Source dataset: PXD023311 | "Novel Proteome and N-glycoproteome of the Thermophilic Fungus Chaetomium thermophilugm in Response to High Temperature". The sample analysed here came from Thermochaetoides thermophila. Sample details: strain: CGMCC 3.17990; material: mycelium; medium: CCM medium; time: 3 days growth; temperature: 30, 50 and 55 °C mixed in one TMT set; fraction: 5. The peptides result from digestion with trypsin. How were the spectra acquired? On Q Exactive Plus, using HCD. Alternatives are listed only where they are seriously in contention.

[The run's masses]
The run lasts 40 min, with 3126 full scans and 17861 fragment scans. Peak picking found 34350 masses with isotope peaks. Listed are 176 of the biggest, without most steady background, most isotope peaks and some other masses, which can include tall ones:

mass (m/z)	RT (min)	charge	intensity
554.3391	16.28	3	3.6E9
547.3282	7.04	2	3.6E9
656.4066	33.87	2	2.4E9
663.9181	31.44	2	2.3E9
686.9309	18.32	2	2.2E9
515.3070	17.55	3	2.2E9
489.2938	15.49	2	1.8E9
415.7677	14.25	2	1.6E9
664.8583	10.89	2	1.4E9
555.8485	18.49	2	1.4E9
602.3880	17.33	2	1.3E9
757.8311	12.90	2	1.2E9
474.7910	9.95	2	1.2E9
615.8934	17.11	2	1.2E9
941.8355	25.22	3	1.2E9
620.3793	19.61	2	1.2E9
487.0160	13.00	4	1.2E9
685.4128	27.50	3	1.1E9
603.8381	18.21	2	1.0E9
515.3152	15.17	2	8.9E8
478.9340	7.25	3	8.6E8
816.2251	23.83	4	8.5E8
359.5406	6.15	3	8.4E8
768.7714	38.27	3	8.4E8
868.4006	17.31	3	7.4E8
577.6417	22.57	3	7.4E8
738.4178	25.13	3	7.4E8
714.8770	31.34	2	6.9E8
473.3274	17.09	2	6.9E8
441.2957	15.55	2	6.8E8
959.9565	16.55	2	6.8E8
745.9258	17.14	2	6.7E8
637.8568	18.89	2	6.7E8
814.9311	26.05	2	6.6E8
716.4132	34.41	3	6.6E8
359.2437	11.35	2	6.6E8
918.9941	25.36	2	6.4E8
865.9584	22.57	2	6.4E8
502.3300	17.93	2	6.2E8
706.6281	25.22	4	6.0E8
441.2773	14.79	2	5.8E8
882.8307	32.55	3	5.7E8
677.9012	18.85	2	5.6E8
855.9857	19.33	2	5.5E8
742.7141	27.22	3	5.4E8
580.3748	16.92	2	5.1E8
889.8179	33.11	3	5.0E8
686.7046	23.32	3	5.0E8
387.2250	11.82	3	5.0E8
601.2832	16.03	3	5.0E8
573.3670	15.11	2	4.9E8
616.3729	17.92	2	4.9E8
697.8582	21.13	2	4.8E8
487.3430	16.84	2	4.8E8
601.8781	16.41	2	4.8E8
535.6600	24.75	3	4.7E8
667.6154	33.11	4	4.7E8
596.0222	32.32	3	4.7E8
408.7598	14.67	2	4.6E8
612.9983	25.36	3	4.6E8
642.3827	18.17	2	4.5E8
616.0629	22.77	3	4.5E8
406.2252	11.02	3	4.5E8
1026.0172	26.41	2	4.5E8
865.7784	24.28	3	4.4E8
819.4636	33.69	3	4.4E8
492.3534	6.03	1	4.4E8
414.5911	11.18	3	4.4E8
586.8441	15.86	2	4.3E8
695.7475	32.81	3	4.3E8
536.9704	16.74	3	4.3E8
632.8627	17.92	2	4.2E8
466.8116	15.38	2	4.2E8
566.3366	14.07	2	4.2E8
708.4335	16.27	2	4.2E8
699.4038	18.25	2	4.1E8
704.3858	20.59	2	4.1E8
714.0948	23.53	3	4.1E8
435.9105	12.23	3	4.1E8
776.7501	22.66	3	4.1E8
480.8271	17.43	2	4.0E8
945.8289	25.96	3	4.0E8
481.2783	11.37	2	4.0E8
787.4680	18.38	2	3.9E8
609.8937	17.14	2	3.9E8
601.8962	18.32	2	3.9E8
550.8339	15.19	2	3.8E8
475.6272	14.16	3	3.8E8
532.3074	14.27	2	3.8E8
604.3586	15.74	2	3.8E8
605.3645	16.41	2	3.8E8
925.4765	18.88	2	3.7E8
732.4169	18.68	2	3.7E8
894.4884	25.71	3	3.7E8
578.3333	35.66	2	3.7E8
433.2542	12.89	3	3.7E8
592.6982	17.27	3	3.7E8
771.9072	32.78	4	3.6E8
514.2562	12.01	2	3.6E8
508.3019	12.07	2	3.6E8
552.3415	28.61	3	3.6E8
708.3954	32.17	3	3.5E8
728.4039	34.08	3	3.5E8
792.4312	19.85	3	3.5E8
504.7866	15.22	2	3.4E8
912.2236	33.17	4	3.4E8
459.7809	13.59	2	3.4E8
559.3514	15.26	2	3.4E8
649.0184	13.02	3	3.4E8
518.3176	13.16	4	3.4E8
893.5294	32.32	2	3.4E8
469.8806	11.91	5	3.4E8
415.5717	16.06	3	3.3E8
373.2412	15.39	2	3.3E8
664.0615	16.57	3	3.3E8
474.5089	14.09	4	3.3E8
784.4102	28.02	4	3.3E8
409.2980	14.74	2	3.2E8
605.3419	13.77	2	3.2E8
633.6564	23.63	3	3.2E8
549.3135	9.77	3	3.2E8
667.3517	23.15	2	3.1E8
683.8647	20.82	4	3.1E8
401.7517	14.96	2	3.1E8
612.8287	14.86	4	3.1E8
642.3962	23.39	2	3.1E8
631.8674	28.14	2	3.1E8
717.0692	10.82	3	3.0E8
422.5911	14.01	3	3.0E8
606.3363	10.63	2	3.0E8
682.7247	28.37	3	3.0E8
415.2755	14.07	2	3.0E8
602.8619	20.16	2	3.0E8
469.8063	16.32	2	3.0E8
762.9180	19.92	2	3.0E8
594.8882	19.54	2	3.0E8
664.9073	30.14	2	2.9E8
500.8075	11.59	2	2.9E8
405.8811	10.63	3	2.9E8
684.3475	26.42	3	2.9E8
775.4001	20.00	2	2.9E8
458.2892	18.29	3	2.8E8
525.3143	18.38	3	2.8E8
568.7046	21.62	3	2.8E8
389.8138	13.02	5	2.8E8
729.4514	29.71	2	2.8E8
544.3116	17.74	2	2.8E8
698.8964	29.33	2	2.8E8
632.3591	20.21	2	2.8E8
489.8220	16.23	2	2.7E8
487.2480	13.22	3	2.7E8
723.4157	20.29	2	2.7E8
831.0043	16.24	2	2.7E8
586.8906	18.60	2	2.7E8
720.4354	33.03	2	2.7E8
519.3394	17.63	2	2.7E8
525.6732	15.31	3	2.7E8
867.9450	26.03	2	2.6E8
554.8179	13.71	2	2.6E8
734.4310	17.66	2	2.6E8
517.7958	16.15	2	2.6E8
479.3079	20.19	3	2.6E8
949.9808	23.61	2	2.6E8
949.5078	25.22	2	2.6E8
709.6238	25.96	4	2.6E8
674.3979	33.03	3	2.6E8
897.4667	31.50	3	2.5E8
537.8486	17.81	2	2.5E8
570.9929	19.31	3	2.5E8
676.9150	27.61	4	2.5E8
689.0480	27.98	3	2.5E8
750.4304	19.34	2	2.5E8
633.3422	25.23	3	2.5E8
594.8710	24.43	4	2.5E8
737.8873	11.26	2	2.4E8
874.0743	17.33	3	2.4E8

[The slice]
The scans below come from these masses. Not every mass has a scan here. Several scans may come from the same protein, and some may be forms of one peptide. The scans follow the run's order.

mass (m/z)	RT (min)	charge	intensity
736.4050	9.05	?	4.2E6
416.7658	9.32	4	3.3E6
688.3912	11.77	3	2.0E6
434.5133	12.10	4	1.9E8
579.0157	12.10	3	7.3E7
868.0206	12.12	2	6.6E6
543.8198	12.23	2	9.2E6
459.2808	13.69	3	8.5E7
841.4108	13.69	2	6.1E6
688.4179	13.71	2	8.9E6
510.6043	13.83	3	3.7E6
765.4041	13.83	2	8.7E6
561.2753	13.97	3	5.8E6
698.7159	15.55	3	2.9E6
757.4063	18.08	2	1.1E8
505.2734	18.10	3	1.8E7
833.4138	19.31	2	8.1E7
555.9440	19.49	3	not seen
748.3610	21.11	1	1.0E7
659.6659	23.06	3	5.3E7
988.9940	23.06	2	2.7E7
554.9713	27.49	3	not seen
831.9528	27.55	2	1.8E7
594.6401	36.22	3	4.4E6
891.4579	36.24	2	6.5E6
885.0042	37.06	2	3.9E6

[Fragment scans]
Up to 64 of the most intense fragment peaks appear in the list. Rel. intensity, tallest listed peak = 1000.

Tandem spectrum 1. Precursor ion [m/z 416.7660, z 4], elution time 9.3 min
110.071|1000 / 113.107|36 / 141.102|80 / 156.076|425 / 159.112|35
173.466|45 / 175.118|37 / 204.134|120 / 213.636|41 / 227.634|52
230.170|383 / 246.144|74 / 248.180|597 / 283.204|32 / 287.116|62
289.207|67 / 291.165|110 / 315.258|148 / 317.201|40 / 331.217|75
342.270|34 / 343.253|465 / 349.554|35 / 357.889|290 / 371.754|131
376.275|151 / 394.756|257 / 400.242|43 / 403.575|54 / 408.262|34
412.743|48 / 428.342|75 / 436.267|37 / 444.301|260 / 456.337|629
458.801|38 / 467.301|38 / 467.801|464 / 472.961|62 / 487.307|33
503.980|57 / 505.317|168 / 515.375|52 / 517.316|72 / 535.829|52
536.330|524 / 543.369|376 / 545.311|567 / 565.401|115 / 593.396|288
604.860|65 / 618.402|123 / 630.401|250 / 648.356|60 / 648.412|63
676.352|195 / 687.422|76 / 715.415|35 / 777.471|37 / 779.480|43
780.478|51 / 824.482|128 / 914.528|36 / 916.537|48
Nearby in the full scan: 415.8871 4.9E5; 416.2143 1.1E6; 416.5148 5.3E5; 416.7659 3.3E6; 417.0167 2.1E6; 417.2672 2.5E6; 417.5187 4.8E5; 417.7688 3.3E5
What each peak is: no assignments
Candidate sequences: no confident match

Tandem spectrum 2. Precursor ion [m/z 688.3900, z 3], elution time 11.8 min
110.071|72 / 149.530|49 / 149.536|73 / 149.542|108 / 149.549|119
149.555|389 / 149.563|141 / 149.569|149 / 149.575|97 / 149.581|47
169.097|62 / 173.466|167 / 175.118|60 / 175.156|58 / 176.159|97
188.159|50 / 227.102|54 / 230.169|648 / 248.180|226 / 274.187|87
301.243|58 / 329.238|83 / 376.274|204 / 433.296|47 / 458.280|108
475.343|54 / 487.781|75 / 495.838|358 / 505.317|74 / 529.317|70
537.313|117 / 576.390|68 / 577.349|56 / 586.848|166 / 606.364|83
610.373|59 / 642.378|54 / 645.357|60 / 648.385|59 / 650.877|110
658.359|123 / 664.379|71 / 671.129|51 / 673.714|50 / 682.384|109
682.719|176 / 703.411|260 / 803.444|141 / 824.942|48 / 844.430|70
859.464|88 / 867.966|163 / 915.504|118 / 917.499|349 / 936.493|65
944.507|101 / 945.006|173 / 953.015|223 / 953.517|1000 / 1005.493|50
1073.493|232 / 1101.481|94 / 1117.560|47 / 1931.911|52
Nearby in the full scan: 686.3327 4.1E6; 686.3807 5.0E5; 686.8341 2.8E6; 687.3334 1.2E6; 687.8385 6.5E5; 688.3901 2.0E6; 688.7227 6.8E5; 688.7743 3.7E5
What each peak is:
tag ion: 230.169
a1+: 301.243
b1+: 329.238
y1+: 376.274
b2+: 458.280
y2+: 475.343
b3+: 529.317
y3+: 576.390
y6++: 610.373
b4+: 658.359
precursor-H2O+++: 682.384
precursor-NH3+++: 682.719
y8++: 703.411
y10++: 803.444
b6+: 844.430
y11++: 867.966
Candidate sequences:
1. (tmt)-VEAEGEND(cam)K(tmt)TVK(tmt) (60%)
2. something unlisted (40%)
From: Heat shock protein hsp90-like protein (CTHT_0068330, G0SH15, Chaetomium thermophilum), if the peptide is right

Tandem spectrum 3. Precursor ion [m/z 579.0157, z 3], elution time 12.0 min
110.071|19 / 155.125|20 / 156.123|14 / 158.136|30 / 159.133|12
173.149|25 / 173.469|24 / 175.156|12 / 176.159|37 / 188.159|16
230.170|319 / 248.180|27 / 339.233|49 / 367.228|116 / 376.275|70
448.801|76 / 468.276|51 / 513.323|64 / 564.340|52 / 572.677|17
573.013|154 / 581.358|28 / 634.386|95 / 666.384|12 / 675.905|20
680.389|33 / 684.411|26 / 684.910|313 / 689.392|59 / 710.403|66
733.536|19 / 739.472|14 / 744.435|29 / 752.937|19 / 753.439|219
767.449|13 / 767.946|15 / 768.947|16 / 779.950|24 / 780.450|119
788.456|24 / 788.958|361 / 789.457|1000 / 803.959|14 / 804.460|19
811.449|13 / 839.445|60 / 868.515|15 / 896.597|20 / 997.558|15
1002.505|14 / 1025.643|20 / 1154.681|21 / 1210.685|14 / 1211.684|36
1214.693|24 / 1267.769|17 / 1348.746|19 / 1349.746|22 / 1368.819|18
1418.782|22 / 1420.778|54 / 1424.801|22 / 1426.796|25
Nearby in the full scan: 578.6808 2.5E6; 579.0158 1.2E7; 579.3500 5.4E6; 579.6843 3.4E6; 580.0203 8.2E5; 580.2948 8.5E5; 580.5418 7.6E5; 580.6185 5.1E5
What each peak is:
imm. H: 110.071
tag ion: 230.170
a1+: 339.233
b1+: 367.228
y1+: 376.275
y3++: 448.801
b2+: 468.276
y4++: 513.323
precursor-H2O+++: 573.013
b3+: 581.358
y6++: 634.386
y7-H2O++: 675.905
b7++: 680.389
y7++: 684.910
b4+: 710.403
y2+: 733.536
a5+: 811.449
b5+: 839.445
y3+: 896.597
b6+: 1002.505
y4+: 1025.643
y5+: 1154.681
y6+: 1267.769
y7+: 1368.819
Candidate sequences:
1. (tmt)-HTLEEYK(tmt)K(tmt) (99%)
From: Rho GDP-dissociation inhibitor-like protein (CTHT_0036910, G0S7N0, Chaetomium thermophilum)

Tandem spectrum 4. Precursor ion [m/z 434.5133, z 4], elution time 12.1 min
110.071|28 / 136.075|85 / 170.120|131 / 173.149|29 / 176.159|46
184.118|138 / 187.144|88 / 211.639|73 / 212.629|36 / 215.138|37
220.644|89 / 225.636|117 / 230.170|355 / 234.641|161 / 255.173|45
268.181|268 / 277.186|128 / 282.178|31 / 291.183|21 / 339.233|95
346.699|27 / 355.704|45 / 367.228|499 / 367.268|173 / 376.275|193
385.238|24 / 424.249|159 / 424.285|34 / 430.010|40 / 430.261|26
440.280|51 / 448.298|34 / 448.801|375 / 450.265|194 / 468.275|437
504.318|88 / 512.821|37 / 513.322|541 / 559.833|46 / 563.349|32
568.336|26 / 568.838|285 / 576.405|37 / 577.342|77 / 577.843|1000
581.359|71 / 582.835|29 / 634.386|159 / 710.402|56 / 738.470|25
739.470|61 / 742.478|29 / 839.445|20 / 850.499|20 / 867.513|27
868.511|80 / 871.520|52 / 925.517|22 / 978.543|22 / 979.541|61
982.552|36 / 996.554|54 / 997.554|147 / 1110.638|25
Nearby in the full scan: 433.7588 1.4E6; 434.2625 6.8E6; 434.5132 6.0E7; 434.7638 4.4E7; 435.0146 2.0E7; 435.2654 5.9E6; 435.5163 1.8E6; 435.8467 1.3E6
The same neutral mass as scan 3, in a different charge state and at about the same time. Shared peaks include that scan's b2+, b3+, b4+, b5+, y1+, y3++, y4++ and y6++.
What each peak is:
imm. H: 110.071
imm. Y: 136.075
b1++: 184.118
internal-TL-CO: 187.144
internal-TL: 215.138
b2-H2O++: 225.636
tag ion: 230.170
b2++: 234.641
b3-H2O++: 282.178
b3++: 291.183
a1+: 339.233
b4-H2O++: 346.699
b4++: 355.704
b1+: 367.228
y2++: 367.268
y1+: 376.275
precursor-H2O++++: 430.010
precursor-NH3++++: 430.261
a2+: 440.280
y3++: 448.801
b2-H2O+: 450.265
b2+: 468.275
y4-H2O++: 504.318
y4++: 513.322
b3-H2O+: 563.349
y5-H2O++: 568.838
y5++: 577.843
b3+: 581.359
y6++: 634.386
b4+: 710.402
b5+: 839.445
Candidate sequences:
1. (tmt)-HTLEEYK(tmt)K(tmt) (99%)
From: Rho GDP-dissociation inhibitor-like protein (CTHT_0036910, G0S7N0, Chaetomium thermophilum)

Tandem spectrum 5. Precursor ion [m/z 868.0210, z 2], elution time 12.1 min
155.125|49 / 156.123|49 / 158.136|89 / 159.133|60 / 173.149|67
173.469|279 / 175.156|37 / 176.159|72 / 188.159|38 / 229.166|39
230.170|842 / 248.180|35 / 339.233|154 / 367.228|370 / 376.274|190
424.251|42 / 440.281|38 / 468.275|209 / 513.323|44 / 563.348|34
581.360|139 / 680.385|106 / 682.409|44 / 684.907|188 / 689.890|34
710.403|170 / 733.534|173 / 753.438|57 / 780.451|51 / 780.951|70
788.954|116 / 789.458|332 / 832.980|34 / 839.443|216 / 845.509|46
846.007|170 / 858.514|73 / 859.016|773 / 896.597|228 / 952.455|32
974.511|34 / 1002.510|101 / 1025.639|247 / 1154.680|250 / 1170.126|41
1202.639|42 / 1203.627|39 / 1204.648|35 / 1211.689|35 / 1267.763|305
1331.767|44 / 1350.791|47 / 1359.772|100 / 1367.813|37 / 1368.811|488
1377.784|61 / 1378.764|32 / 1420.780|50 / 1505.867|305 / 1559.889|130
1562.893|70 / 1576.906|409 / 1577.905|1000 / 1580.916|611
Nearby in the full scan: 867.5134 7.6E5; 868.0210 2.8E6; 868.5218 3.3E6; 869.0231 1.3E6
Same neutral mass as scan 3, in a different charge state and at about the same time. The peaks in common include scan 3's y2+, y3+, y4+, y4++, y5+, y6+, y7+ and y7++.
What each peak is:
tag ion: 230.170
a1+: 339.233
b1+: 367.228
y1+: 376.274
a2+: 440.281
b2+: 468.275
y4++: 513.323
b3-H2O+: 563.348
b3+: 581.360
b7++: 680.385
a4+: 682.409
y7++: 684.907
b4+: 710.403
y2+: 733.534
b5+: 839.443
precursor-H2O++: 859.016
y3+: 896.597
a6+: 974.511
b6+: 1002.510
y4+: 1025.639
y5+: 1154.680
y6+: 1267.763
a7+: 1331.767
y7-H2O+: 1350.791
b7+: 1359.772
y7+: 1368.811
Candidate sequences:
1. (tmt)-HTLEEYK(tmt)K(tmt) (99%)
From: Rho GDP-dissociation inhibitor-like protein (CTHT_0036910, G0S7N0, Chaetomium thermophilum)

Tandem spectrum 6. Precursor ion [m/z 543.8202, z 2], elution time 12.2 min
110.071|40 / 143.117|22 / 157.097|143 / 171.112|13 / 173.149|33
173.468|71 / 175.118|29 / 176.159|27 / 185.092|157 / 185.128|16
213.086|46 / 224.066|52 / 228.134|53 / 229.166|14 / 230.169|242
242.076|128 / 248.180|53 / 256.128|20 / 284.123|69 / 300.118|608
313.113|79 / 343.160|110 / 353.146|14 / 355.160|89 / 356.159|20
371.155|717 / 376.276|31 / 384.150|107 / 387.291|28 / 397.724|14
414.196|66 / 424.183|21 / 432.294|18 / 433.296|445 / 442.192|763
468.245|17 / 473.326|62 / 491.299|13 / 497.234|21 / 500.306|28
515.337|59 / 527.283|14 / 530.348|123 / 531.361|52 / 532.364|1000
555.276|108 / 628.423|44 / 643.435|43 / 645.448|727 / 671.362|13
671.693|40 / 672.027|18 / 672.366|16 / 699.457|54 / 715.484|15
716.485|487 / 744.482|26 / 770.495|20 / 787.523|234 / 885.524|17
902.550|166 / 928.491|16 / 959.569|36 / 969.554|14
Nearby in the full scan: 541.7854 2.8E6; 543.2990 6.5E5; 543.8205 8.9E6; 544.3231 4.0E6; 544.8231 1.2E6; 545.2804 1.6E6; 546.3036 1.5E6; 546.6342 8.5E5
What each peak is: no assignments
Candidate sequences: unassigned

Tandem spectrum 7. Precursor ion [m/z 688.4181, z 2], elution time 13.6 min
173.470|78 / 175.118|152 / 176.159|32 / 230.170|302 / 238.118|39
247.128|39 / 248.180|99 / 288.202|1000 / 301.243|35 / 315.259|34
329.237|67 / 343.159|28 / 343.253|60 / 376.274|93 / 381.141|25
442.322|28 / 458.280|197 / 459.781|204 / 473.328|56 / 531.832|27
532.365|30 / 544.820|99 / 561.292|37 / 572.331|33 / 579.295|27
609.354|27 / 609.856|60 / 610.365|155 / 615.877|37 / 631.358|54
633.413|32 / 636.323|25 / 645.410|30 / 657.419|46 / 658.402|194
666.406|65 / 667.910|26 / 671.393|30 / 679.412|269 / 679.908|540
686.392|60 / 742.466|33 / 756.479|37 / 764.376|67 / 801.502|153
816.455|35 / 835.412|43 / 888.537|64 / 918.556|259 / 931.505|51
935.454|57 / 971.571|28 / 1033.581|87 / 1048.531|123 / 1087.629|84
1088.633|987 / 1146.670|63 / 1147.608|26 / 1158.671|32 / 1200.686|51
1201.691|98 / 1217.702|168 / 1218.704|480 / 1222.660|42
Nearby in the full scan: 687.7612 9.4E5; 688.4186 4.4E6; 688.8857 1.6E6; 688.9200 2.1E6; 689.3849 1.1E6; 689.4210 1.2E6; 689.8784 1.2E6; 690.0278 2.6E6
What each peak is: no assignments
Candidate sequences: unassigned

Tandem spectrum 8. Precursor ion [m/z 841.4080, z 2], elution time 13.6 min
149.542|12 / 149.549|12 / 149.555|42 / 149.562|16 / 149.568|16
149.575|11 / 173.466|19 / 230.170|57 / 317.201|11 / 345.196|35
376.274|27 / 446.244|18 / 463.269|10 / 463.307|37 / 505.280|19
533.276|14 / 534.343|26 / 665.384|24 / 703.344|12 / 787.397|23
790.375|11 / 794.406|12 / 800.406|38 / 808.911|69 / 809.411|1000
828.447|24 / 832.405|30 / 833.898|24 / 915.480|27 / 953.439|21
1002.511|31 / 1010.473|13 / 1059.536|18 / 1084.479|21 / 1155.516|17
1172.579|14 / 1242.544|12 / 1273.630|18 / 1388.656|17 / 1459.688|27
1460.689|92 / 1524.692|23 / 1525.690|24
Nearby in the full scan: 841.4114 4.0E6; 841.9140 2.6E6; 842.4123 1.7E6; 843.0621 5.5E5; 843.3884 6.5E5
What each peak is:
tag ion: 230.170
a1+: 317.201
b1+: 345.196
y1+: 376.274
b2+: 446.244
y2+: 463.307
a3+: 505.280
b3+: 533.276
y3+: 534.343
y4+: 665.384
b5-CH4SO+: 703.344
b6-CH4SO+: 790.375
precursor-CH4SO++: 809.411
y5+: 828.447
precursor-H2O++: 832.405
y6+: 915.480
b7-CH4SO+: 953.439
y7+: 1002.511
b8-CH4SO+: 1084.479
b9-CH4SO+: 1155.516
y9-CH4SO+: 1172.579
b10-CH4SO+: 1242.544
y10-CH4SO+: 1273.630
Candidate sequences:
1. (tmt)-DTSM(ox)SSYMASK(tmt) (99%)
From: Heat shock protein hsp90-like protein (CTHT_0068330, G0SH15, Chaetomium thermophilum)

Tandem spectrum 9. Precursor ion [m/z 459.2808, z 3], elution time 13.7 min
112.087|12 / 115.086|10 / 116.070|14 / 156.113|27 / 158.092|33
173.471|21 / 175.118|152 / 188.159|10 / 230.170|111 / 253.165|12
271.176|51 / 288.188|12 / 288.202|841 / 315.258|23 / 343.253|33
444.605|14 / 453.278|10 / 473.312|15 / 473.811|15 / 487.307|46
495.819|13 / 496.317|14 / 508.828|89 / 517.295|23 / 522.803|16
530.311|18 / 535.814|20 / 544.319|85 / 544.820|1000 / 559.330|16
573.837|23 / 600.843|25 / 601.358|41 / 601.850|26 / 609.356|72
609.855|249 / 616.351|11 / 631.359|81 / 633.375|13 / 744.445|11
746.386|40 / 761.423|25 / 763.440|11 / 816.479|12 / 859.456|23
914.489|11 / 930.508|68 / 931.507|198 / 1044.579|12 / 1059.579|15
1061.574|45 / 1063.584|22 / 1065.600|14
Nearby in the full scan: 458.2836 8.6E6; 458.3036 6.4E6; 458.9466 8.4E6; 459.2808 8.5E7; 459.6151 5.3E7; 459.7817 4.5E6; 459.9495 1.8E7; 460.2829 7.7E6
What each peak is:
imm. R-NH3: 112.087
y1-NH3+: 158.092
y1+: 175.118
tag ion: 230.170
y2-NH3+: 271.176
y2+: 288.202
a1+: 315.258
b1+: 343.253
precursor-H2O+++: 453.278
b5++: 487.307
y7++: 517.295
internal-GK(tmt)D: 530.311
b6-H2O++: 535.814
b6++: 544.820
b3+: 559.330
b7++: 601.358
b4+: 616.351
internal-DTGK(tmt): 631.359
Candidate sequences:
1. (tmt)-LDTGK(tmt)DLR (85%)
2. something unlisted (15%)
From: Heat shock protein hsp90-like protein (CTHT_0068330, G0SH15, Chaetomium thermophilum)

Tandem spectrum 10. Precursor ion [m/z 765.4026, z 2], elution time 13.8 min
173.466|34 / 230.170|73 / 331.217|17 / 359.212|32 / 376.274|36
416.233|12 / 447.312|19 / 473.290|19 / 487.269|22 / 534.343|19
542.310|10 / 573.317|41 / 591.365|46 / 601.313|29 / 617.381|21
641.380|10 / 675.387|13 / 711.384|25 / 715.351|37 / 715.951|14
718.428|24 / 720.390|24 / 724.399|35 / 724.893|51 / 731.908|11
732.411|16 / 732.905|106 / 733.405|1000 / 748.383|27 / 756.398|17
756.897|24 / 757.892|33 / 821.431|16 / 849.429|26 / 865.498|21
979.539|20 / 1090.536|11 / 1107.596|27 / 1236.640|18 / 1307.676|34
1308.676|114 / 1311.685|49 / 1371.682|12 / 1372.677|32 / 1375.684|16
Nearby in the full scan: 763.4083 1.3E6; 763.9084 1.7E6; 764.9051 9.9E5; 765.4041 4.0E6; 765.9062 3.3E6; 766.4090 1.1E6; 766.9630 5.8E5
What each peak is:
tag ion: 230.170
a1+: 331.217
b1+: 359.212
y1+: 376.274
b2+: 416.233
y2+: 447.312
b3+: 487.269
y3+: 534.343
a4+: 573.317
b4+: 601.313
y4-CH4SO+: 617.381
y5-CH4SO+: 718.428
a5+: 720.390
precursor-CH4SO++: 733.405
b5+: 748.383
precursor-H2O++: 756.398
precursor-NH3++: 756.897
a6+: 821.431
b6+: 849.429
y6-CH4SO+: 865.498
y7-CH4SO+: 979.539
b9-CH4SO+: 1090.536
y9-CH4SO+: 1107.596
Candidate sequences:
1. (tmt)-EGANFTM(ox)SAK(tmt) (90%)
From: Rho GDP-dissociation inhibitor-like protein (CTHT_0036910, G0S7N0, Chaetomium thermophilum)

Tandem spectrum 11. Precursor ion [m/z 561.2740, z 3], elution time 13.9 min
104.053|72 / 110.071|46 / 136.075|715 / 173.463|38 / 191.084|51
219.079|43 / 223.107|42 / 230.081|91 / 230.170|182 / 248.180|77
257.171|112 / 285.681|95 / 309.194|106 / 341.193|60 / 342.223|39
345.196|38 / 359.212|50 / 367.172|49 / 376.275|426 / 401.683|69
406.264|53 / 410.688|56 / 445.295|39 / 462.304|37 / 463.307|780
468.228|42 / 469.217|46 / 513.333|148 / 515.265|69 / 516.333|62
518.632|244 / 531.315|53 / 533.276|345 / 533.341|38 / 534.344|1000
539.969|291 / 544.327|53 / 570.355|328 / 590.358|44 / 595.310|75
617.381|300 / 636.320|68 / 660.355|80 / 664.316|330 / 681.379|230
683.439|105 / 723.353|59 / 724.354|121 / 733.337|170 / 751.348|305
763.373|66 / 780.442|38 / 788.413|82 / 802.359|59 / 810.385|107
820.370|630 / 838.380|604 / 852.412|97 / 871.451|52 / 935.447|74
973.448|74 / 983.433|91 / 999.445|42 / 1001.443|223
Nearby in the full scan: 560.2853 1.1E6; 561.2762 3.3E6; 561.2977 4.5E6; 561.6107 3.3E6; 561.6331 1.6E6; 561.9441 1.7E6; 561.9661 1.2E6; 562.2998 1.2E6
Same neutral mass as scan 8, in a different charge state and at about the same time. A modification may sit on another residue here, which would move the fragments between the two sites. The peaks in common include scan 8's b1+, b3+, y1+, y2+ and y3+.
What each peak is:
imm. M: 104.053
imm. Y: 136.075
internal-SM-CO: 191.084
internal-SM: 219.079
tag ion: 230.170
y4-CH4SO++: 309.194
y4++: 341.193
b1+: 345.196
y1+: 376.275
y2-H2O+: 445.295
y2+: 463.307
b3-H2O+: 515.265
y3-H2O+: 516.333
b3+: 533.276
y3+: 534.344
y4-CH4SO+: 617.381
a4+: 636.320
b4+: 664.316
y4+: 681.379
a5+: 723.353
b5-H2O+: 733.337
b5+: 751.348
y5-CH4SO+: 780.442
a6+: 810.385
b6-H2O+: 820.370
b6+: 838.380
a7+: 973.448
b7-H2O+: 983.433
b7+: 1001.443
Candidate sequences:
1. (tmt)-DTSMSSYM(ox)ASK(tmt) (99%)
From: Heat shock protein hsp90-like protein (CTHT_0068330, G0SH15, Chaetomium thermophilum)
Probably co-isolated: (tmt)-M(ox)FAEQM(ox)IGHK(tmt), 3+, precursor 561.30. Ions: y2+ 513.333, y3+ 570.355, b3+ 595.310, y4+ 683.439, b4+ 724.354, b5+ 852.412, b6+ 999.445

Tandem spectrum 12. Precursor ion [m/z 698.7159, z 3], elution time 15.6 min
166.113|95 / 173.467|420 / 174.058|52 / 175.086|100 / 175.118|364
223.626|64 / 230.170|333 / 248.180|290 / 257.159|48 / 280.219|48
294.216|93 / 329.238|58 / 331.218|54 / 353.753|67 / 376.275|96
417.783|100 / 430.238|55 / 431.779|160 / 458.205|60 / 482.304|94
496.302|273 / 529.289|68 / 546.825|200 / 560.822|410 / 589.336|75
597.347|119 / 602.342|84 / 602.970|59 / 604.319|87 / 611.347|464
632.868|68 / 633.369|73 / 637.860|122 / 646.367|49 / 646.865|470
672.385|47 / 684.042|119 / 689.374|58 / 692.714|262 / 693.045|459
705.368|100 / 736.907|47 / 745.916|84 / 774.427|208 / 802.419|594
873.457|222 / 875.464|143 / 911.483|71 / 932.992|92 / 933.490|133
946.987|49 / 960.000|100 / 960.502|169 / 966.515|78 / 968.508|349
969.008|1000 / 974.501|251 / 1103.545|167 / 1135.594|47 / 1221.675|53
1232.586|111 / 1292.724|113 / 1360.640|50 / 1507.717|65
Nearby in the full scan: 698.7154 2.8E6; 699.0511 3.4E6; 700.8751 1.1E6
What each peak is:
y1+: 175.118
tag ion: 230.170
y2-NH3+: 257.159
b1++: 294.216
b3++: 431.779
internal-PTGW(ox): 458.205
b4++: 496.302
y4-H2O+: 529.289
b5++: 560.822
b6-H2O++: 602.342
y5+: 604.319
b6++: 611.347
b7-H2O++: 637.860
b7++: 646.865
precursor-H2O+++: 692.714
precursor-NH3+++: 693.045
y6+: 705.368
b9-H2O++: 736.907
b9++: 745.916
b10++: 774.427
y7+: 802.419
y8+: 873.457
b11++: 875.464
y9+: 974.501
y10+: 1103.545
b6+: 1221.675
y11+: 1232.586
b7+: 1292.724
y12+: 1360.640
y13+: 1507.717
Candidate sequences:
1. (tmt)-K(tmt)FQEETAPTGW(ox)AVR (90%)
From: Rho GDP-dissociation inhibitor-like protein (CTHT_0036910, G0S7N0, Chaetomium thermophilum)

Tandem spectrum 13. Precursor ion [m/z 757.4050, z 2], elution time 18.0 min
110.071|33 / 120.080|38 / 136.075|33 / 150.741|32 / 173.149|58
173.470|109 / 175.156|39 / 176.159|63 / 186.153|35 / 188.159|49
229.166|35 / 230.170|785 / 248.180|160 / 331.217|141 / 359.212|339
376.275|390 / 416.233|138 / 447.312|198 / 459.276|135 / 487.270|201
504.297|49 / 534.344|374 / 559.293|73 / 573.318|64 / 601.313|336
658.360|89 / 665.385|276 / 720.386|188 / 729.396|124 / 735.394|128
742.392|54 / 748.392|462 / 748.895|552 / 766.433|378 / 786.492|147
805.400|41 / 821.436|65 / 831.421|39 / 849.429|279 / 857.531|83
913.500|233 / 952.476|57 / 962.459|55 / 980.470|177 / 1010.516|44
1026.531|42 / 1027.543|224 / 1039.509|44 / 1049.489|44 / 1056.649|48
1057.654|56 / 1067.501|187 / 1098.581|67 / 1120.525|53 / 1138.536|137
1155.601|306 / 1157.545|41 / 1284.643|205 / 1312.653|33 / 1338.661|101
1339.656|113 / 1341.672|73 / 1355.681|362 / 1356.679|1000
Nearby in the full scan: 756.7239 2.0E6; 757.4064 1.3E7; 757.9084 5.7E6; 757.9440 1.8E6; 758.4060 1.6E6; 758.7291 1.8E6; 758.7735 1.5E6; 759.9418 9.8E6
Compared with scan 10, this peptide measures about 16.00 Da lighter. Shared peaks include that scan's b1+, b2+, b3+, b4+, b6+, y1+, y2+ and y3+.
What each peak is:
imm. F: 120.080
tag ion: 230.170
a1+: 331.217
b1+: 359.212
y1+: 376.275
b2+: 416.233
y2+: 447.312
a3+: 459.276
b3+: 487.270
y3+: 534.344
a4+: 573.318
b4+: 601.313
y4+: 665.385
precursor-NH3++: 748.895
y5+: 766.433
a6+: 821.436
b6-H2O+: 831.421
b6+: 849.429
y6+: 913.500
a7+: 952.476
b7-H2O+: 962.459
b7+: 980.470
y7-NH3+: 1010.516
y7+: 1027.543
a8+: 1039.509
b8-H2O+: 1049.489
b8+: 1067.501
y8+: 1098.581
b9-H2O+: 1120.525
b9+: 1138.536
y9+: 1155.601
Candidate sequences:
1. (tmt)-EGANFTMSAK(tmt) (99%)
From: Rho GDP-dissociation inhibitor-like protein (CTHT_0036910, G0S7N0, Chaetomium thermophilum)

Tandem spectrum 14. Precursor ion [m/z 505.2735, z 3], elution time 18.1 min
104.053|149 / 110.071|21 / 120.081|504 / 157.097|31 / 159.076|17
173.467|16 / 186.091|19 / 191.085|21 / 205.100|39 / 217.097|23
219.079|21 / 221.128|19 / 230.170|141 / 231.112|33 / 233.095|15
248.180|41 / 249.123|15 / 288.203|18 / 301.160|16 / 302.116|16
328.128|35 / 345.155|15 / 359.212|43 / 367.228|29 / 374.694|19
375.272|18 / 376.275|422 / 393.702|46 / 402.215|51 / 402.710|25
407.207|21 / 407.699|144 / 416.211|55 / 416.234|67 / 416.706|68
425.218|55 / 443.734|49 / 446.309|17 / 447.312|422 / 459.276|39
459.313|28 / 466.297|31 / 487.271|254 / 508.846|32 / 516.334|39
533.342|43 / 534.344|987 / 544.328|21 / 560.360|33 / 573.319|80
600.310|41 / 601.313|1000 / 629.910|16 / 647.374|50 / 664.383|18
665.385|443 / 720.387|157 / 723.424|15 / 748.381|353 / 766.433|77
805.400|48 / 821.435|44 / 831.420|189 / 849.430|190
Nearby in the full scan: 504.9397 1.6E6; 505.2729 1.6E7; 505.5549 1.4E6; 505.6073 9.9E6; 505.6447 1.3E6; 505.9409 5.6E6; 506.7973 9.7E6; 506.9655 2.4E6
The same neutral mass as scan 13, in a different charge state and at about the same time. Shared peaks include scan 13's b3+, b4+, b6+, y1+, y2+, y3+, y4+ and y5+.
What each peak is:
imm. M: 104.053
imm. F: 120.081
internal-SA: 159.076
internal-MS-CO: 191.085
internal-TM-CO: 205.100
internal-MS: 219.079
internal-FT-CO: 221.128
tag ion: 230.170
internal-FT-H2O: 231.112
internal-TM: 233.095
internal-FT: 249.123
b1+: 359.212
y1+: 376.275
b2+: 416.234
y2+: 447.312
a3+: 459.276
b3+: 487.271
y3-H2O+: 516.334
y3+: 534.344
a4+: 573.319
b4+: 601.313
y4-H2O+: 647.374
y4+: 665.385
a5+: 720.387
b5+: 748.381
y5+: 766.433
a6+: 821.435
b6-H2O+: 831.420
b6+: 849.430
Candidate sequences:
1. (tmt)-EGANFTMSAK(tmt) (99%)
From: Rho GDP-dissociation inhibitor-like protein (CTHT_0036910, G0S7N0, Chaetomium thermophilum)

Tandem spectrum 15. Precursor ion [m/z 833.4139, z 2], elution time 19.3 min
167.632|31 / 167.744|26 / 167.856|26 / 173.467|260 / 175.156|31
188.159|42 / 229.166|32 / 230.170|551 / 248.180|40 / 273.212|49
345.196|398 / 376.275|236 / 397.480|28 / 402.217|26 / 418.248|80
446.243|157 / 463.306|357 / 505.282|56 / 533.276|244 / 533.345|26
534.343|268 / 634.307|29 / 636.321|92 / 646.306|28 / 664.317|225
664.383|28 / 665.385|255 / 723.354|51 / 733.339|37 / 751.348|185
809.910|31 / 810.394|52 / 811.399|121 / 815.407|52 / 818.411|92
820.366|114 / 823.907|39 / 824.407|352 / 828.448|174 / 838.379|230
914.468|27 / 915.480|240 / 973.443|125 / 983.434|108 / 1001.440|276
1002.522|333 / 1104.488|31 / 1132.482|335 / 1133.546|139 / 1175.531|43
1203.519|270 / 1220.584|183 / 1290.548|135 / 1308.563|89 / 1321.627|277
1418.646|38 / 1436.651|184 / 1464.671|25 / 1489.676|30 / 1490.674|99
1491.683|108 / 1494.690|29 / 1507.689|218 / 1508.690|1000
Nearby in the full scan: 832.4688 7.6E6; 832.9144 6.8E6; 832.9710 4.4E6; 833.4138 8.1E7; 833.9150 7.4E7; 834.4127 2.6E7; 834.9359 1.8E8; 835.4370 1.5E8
Against scan 11, this peptide measures about 15.99 Da lighter. Shared peaks include scan 11's b3+, b4+, b5+, b6+, b7+, y1+, y2+ and y3+. Moved by the same mass: that scan's y4+ to 665.385.
What each peak is:
tag ion: 230.170
b1+: 345.196
y1+: 376.275
a2+: 418.248
b2+: 446.243
y2+: 463.306
a3+: 505.282
b3+: 533.276
y3+: 534.343
a4+: 636.321
b4-H2O+: 646.306
b4+: 664.317
y4+: 665.385
a5+: 723.354
b5-H2O+: 733.339
b5+: 751.348
b6-H2O+: 820.366
precursor-H2O++: 824.407
y5+: 828.448
b6+: 838.379
y6+: 915.480
a7+: 973.443
b7-H2O+: 983.434
b7+: 1001.440
a8+: 1104.488
b8+: 1132.482
y8+: 1133.546
a9+: 1175.531
b9+: 1203.519
y9+: 1220.584
b10+: 1290.548
y10+: 1321.627
Candidate sequences:
1. (tmt)-DTSMSSYMASK(tmt) (99%)
From: Heat shock protein hsp90-like protein (CTHT_0068330, G0SH15, Chaetomium thermophilum)

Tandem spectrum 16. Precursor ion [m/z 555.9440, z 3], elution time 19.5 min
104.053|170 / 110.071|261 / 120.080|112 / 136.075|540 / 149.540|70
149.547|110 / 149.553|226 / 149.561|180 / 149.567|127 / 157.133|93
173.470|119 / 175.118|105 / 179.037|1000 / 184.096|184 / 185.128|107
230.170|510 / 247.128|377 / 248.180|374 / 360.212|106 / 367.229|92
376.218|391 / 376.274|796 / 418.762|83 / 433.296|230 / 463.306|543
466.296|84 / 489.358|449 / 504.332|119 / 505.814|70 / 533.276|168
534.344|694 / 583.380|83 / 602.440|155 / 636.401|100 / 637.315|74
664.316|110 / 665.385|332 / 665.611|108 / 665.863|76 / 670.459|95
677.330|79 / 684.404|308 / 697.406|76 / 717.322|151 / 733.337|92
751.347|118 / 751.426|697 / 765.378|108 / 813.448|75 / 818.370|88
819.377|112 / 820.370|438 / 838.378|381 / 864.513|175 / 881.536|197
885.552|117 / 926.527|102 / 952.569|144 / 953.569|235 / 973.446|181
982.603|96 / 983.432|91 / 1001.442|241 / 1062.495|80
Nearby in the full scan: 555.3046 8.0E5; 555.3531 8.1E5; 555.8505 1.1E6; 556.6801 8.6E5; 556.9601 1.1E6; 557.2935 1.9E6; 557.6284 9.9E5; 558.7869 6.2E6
The same neutral mass as scan 15, in a different charge state and at about the same time. Recurring here: that scan's b4+, b5+, b6+, b7+, y1+, y2+, y3+ and y4+.
What each peak is:
imm. M: 104.053
imm. Y: 136.075
tag ion: 230.170
y1+: 376.274
y2+: 463.306
b3+: 533.276
y3+: 534.344
b4+: 664.316
y4+: 665.385
b5-H2O+: 733.337
b5+: 751.347
b6-H2O+: 820.370
b6+: 838.378
a7+: 973.446
b7-H2O+: 983.432
b7+: 1001.442
Candidate sequences:
1. (tmt)-DTSMSSYMASK(tmt) (99%)
From: Heat shock protein hsp90-like protein (CTHT_0068330, G0SH15, Chaetomium thermophilum)

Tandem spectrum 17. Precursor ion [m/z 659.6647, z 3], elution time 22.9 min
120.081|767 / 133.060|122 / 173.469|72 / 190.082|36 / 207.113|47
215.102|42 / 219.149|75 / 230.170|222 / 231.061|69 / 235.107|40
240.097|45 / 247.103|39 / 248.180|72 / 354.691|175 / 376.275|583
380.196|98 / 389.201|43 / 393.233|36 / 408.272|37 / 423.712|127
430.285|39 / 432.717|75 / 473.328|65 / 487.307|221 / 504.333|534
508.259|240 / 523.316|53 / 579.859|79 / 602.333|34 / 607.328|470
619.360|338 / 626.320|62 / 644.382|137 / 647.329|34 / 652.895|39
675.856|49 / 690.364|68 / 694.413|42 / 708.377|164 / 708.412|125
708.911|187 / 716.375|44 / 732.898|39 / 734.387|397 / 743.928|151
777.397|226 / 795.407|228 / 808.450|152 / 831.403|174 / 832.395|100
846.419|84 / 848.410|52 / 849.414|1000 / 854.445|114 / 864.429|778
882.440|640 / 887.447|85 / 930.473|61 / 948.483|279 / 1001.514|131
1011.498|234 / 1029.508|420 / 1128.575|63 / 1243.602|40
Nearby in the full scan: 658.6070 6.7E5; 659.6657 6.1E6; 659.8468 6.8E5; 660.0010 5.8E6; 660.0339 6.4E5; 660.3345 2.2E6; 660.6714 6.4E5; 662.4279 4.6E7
What each peak is:
imm. F: 120.081
internal-SF-CO: 207.113
internal-DV: 215.102
tag ion: 230.170
internal-DD: 231.061
internal-SF: 235.107
y1+: 376.275
b1+: 393.233
y2-NH3+: 487.307
y2+: 504.333
b2+: 508.259
y3-NH3+: 602.333
b3+: 607.328
y3+: 619.360
b4-H2O+: 690.364
b4+: 708.377
y4-H2O+: 716.375
y4+: 734.387
b5-H2O+: 777.397
b5+: 795.407
y5-H2O+: 831.403
y5-NH3+: 832.395
y5+: 849.414
a6+: 854.445
b6-H2O+: 864.429
b6+: 882.440
y6-H2O+: 930.473
y6+: 948.483
a7+: 1001.514
b7-H2O+: 1011.498
b7+: 1029.508
b8+: 1128.575
b9+: 1243.602
Candidate sequences:
1. (tmt)-YDVTSSFVDDDQK(tmt) (99%)
From: Rho GDP-dissociation inhibitor-like protein (CTHT_0036910, G0S7N0, Chaetomium thermophilum)

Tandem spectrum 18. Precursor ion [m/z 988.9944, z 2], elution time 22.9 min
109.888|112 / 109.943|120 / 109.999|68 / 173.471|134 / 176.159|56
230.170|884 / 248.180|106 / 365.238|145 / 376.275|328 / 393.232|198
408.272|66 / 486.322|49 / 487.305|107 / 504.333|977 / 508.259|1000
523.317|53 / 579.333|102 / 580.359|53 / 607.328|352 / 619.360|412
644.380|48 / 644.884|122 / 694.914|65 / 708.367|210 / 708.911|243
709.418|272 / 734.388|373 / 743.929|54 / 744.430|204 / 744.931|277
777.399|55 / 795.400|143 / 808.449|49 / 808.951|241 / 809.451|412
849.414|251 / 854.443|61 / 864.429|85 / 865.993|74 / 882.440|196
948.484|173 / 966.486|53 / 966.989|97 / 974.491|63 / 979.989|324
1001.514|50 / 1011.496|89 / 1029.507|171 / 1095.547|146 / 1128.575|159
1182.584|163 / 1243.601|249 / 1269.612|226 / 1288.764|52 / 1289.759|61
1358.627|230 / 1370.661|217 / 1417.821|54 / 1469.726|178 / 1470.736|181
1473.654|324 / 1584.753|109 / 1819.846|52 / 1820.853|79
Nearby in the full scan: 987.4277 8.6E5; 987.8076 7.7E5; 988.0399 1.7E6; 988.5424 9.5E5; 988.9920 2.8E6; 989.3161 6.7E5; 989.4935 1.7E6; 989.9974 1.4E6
The same neutral mass as scan 17, at another charge and at about the same time. Recurring here: that scan's b8+, b9+, y1+, y2+, y3+, y4+, y5+ and y6+.
What each peak is:
tag ion: 230.170
a1+: 365.238
y1+: 376.275
b1+: 393.232
y2-H2O+: 486.322
y2-NH3+: 487.305
y2+: 504.333
b2+: 508.259
a3+: 579.333
b3+: 607.328
y3+: 619.360
y4+: 734.388
b5-H2O+: 777.399
b5+: 795.400
y5+: 849.414
a6+: 854.443
b6-H2O+: 864.429
b6+: 882.440
y6+: 948.484
precursor-H2O++: 979.989
a7+: 1001.514
b7-H2O+: 1011.496
b7+: 1029.507
y7+: 1095.547
b8+: 1128.575
y8+: 1182.584
b9+: 1243.601
y9+: 1269.612
b10+: 1358.627
y10+: 1370.661
y11+: 1469.726
y11+ iso1: 1470.736
b11+: 1473.654
y12+: 1584.753
Candidate sequences:
1. (tmt)-YDVTSSFVDDDQK(tmt) (99%)
From: Rho GDP-dissociation inhibitor-like protein (CTHT_0036910, G0S7N0, Chaetomium thermophilum)

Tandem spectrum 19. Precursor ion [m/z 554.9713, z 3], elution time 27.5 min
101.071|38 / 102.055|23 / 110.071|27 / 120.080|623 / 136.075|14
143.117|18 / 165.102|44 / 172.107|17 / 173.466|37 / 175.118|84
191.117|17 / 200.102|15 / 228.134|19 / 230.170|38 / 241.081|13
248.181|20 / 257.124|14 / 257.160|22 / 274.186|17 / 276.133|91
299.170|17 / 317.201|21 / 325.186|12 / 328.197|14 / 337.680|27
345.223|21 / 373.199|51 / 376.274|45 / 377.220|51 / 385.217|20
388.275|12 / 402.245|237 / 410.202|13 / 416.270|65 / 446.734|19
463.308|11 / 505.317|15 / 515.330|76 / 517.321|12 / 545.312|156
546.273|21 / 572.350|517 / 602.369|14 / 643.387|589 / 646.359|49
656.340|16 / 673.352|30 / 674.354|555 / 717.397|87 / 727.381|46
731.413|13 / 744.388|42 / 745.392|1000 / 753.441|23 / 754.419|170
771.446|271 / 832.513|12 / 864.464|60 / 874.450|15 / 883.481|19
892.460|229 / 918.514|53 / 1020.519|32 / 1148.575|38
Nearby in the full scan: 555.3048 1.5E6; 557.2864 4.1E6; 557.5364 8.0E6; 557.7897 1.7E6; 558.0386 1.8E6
What each peak is:
imm. Q: 101.071
imm. E: 102.055
imm. F: 120.080
internal-QA-CO: 172.107
y1+: 175.118
internal-QA: 200.102
internal-GIG: 228.134
tag ion: 230.170
internal-QAG: 257.124
y2-NH3+: 257.160
y2+: 274.186
internal-FQ: 276.133
internal-AGIG: 299.170
b1+: 317.201
y3-NH3+: 328.197
y3+: 345.223
y4-NH3+: 385.217
a2+: 388.275
y4+: 402.245
b2+: 416.270
y5+: 515.330
a3+: 517.321
b3+: 545.312
y6+: 572.350
y7+: 643.387
a4+: 646.359
b4-H2O+: 656.340
b4+: 674.354
a5+: 717.397
b5-H2O+: 727.381
b5+: 745.392
y8-NH3+: 754.419
y8+: 771.446
a6+: 864.464
b6-H2O+: 874.450
b6+: 892.460
y9+: 918.514
b7+: 1020.519
b9+: 1148.575
Candidate sequences:
1. (tmt)-SVEEAFQAGIGAVR (99%)
From: ADP-ribosylhydrolase ARH3 (CTHT_0064750, G0SG22, Chaetomium thermophilum)

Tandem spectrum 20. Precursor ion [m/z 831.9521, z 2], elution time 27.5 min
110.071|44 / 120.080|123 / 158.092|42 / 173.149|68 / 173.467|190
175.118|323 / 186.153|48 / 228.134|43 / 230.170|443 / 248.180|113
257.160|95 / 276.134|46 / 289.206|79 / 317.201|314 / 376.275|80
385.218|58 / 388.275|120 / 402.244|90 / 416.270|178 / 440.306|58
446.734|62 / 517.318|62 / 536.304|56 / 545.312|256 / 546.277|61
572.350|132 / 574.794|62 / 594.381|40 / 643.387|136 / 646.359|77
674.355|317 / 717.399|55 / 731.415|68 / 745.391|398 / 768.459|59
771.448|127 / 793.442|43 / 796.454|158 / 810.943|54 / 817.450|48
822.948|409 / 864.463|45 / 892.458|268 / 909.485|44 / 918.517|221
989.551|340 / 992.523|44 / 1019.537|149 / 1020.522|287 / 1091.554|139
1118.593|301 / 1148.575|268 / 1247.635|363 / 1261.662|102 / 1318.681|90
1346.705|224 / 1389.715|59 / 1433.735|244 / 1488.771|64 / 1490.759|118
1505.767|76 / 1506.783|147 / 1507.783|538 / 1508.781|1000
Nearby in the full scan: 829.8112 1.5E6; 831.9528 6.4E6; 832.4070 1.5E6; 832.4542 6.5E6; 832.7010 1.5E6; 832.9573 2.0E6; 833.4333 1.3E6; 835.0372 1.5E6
Same neutral mass as scan 19, at another charge and at about the same time. Shared peaks include that scan's b7+, b9+, y1+, y4+, y6+, y7+, y8+ and y9+.
What each peak is:
imm. F: 120.080
y1-NH3+: 158.092
y1+: 175.118
internal-GIG: 228.134
tag ion: 230.170
y2-NH3+: 257.160
internal-FQ: 276.134
a1+: 289.206
b1+: 317.201
y4-NH3+: 385.218
a2+: 388.275
y4+: 402.244
b2+: 416.270
a3+: 517.318
b3+: 545.312
y6+: 572.350
y7+: 643.387
a4+: 646.359
b4+: 674.355
a5+: 717.399
b5+: 745.391
y8+: 771.448
precursor-H2O++: 822.948
a6+: 864.463
b6+: 892.458
y9+: 918.517
y10+: 989.551
a7+: 992.523
b7+: 1020.522
b8+: 1091.554
y11+: 1118.593
b9+: 1148.575
y12+: 1247.635
b10+: 1261.662
b11+: 1318.681
y13+: 1346.705
b12+: 1389.715
Candidate sequences:
1. (tmt)-SVEEAFQAGIGAVR (99%)
From: ADP-ribosylhydrolase ARH3 (CTHT_0064750, G0SG22, Chaetomium thermophilum)

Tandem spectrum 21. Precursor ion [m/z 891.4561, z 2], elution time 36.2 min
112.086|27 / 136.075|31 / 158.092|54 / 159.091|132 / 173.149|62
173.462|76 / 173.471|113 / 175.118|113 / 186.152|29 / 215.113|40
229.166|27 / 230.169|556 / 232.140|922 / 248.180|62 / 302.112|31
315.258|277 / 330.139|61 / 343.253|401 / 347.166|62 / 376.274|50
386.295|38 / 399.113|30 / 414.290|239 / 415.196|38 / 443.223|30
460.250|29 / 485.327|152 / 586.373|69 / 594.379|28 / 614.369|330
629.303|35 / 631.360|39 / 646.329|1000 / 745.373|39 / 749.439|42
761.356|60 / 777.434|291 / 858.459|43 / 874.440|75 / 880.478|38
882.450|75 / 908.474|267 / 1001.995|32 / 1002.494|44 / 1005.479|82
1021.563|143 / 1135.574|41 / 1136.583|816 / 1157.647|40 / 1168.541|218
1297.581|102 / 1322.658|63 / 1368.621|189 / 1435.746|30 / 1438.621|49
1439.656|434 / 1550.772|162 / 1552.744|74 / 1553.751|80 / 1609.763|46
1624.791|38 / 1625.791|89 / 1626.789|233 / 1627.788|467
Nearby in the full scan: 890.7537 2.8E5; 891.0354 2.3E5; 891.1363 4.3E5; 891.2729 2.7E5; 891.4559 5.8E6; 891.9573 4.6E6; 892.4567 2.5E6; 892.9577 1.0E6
What each peak is:
imm. R-NH3: 112.086
imm. Y: 136.075
y1-NH3+: 158.092
imm. W: 159.091
y1+: 175.118
y2-NH3+: 215.113
tag ion: 230.169
y2+: 232.140
internal-DW: 302.112
a1+: 315.258
y3-NH3+: 330.139
b1+: 343.253
y3+: 347.166
a2+: 386.295
b2+: 414.290
internal-LDW: 415.196
y4-NH3+: 443.223
y4+: 460.250
b3+: 485.327
a4+: 586.373
b4+: 614.369
y5-NH3+: 629.303
y5+: 646.329
a5+: 749.439
y6+: 761.356
b5+: 777.434
y7+: 874.440
a6+: 880.478
precursor-H2O++: 882.450
b6+: 908.474
y8+: 1005.479
b7+: 1021.563
b8+: 1136.583
y9+: 1168.541
y10+: 1297.581
b9+: 1322.658
y11+: 1368.621
b10+: 1435.746
y12+: 1439.656
b11+: 1550.772
Candidate sequences:
1. (tmt)-IAAEYMLDWLDGR (99%)
From: ADP-ribosylhydrolase ARH3 (CTHT_0064750, G0SG22, Chaetomium thermophilum)

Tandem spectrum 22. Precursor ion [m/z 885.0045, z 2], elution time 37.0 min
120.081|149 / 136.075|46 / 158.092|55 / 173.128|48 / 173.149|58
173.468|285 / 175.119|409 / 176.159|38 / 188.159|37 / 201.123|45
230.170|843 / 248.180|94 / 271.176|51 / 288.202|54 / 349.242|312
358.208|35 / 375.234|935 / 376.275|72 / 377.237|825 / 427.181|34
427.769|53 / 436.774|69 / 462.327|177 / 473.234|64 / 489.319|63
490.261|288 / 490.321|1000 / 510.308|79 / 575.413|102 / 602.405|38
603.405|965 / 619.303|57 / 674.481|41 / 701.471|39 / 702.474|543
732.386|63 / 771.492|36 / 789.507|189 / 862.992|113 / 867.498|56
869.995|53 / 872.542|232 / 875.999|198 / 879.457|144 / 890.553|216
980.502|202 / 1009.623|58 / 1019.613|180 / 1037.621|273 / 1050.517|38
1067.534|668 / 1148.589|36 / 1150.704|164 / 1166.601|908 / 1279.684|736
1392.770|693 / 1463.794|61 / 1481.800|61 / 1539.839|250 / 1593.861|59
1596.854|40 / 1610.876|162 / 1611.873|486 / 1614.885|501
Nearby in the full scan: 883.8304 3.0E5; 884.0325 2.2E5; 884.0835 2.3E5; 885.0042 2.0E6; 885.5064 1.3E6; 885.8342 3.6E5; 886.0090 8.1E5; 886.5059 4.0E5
What each peak is:
imm. F: 120.081
y1-NH3+: 158.092
internal-SI-CO: 173.128
y1+: 175.119
internal-SI: 201.123
tag ion: 230.170
y2-NH3+: 271.176
y2+: 288.202
a1+: 349.242
y3-NH3+: 358.208
y3+: 375.234
b1+: 377.237
a2+: 462.327
y4-NH3+: 473.234
y4+: 490.261
b2+: 490.321
a3+: 575.413
b3+: 603.405
y5+: 619.303
a4+: 674.481
b4+: 702.474
y6+: 732.386
b5-H2O+: 771.492
b5+: 789.507
b6-H2O+: 872.542
precursor-H2O++: 875.999
y7+: 879.457
b6+: 890.553
y8+: 980.502
a7+: 1009.623
b7-H2O+: 1019.613
b7+: 1037.621
y9-NH3+: 1050.517
y9+: 1067.534
y10-H2O+: 1148.589
b8+: 1150.704
y10+: 1166.601
y11+: 1279.684
y12+: 1392.770
b11-H2O+: 1463.794
b11+: 1481.800
Candidate sequences:
1. (tmt)-FLIVSTFLEDSIR (99%)
From: Uncharacterized protein (CTHT_0057550, G0SCK4, Chaetomium thermophilum)

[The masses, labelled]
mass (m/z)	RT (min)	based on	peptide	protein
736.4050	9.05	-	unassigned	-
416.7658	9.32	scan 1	unassigned	-
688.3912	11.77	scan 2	(tmt)-VEAEGEND(cam)K(tmt)TVK(tmt) (uncertain)	Heat shock protein hsp90-like protein (G0SH15), if the peptide is right
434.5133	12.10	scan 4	(tmt)-HTLEEYK(tmt)K(tmt)	Rho GDP-dissociation inhibitor-like protein (G0S7N0)
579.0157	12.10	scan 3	(tmt)-HTLEEYK(tmt)K(tmt)	Rho GDP-dissociation inhibitor-like protein (G0S7N0)
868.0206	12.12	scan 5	(tmt)-HTLEEYK(tmt)K(tmt)	Rho GDP-dissociation inhibitor-like protein (G0S7N0)
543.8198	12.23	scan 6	unassigned	-
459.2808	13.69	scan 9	(tmt)-LDTGK(tmt)DLR	Heat shock protein hsp90-like protein (G0SH15)
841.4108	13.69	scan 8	(tmt)-DTSM(ox)SSYMASK(tmt)	Heat shock protein hsp90-like protein (G0SH15)
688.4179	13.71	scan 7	unassigned	-
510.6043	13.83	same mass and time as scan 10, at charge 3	(tmt)-EGANFTM(ox)SAK(tmt)	Rho GDP-dissociation inhibitor-like protein (G0S7N0)
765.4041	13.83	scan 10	(tmt)-EGANFTM(ox)SAK(tmt)	Rho GDP-dissociation inhibitor-like protein (G0S7N0)
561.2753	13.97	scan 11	(tmt)-DTSMSSYM(ox)ASK(tmt)	Heat shock protein hsp90-like protein (G0SH15)
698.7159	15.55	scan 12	(tmt)-K(tmt)FQEETAPTGW(ox)AVR	Rho GDP-dissociation inhibitor-like protein (G0S7N0)
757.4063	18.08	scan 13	(tmt)-EGANFTMSAK(tmt)	Rho GDP-dissociation inhibitor-like protein (G0S7N0)
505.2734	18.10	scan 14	(tmt)-EGANFTMSAK(tmt)	Rho GDP-dissociation inhibitor-like protein (G0S7N0)
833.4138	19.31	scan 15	(tmt)-DTSMSSYMASK(tmt)	Heat shock protein hsp90-like protein (G0SH15)
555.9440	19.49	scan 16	(tmt)-DTSMSSYMASK(tmt)	Heat shock protein hsp90-like protein (G0SH15)
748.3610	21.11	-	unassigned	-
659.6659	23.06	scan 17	(tmt)-YDVTSSFVDDDQK(tmt)	Rho GDP-dissociation inhibitor-like protein (G0S7N0)
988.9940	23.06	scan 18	(tmt)-YDVTSSFVDDDQK(tmt)	Rho GDP-dissociation inhibitor-like protein (G0S7N0)
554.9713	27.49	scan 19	(tmt)-SVEEAFQAGIGAVR	ADP-ribosylhydrolase ARH3 (G0SG22)
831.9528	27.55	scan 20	(tmt)-SVEEAFQAGIGAVR	ADP-ribosylhydrolase ARH3 (G0SG22)
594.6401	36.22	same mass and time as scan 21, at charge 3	(tmt)-IAAEYMLDWLDGR	ADP-ribosylhydrolase ARH3 (G0SG22)
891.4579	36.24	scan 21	(tmt)-IAAEYMLDWLDGR	ADP-ribosylhydrolase ARH3 (G0SG22)
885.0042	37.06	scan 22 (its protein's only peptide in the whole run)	(tmt)-FLIVSTFLEDSIR	Uncharacterized protein (G0SCK4) (rests on one peptide)

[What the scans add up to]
- Scans 3, 4, 5, 10, 12, 13, 14, 17 and 18: 4 peptides of Rho GDP-dissociation inhibitor-like protein (CTHT_0036910, G0S7N0, Chaetomium thermophilum). These scans cover residues 24-31, 124-133, 182-195 and 198-210 of its 225 residues.
- Scans 8, 9, 11, 15 and 16: 2 peptides of Heat shock protein hsp90-like protein (CTHT_0068330, G0SH15, Chaetomium thermophilum). These scans cover residues 57-64 and 601-611 of its 709 residues. Scan 2 may belong here too.
- Scans 19, 20 and 21: 2 peptides of ADP-ribosylhydrolase ARH3 (CTHT_0064750, G0SG22, Chaetomium thermophilum). These scans cover residues 93-105 and 203-216 of its 356 residues.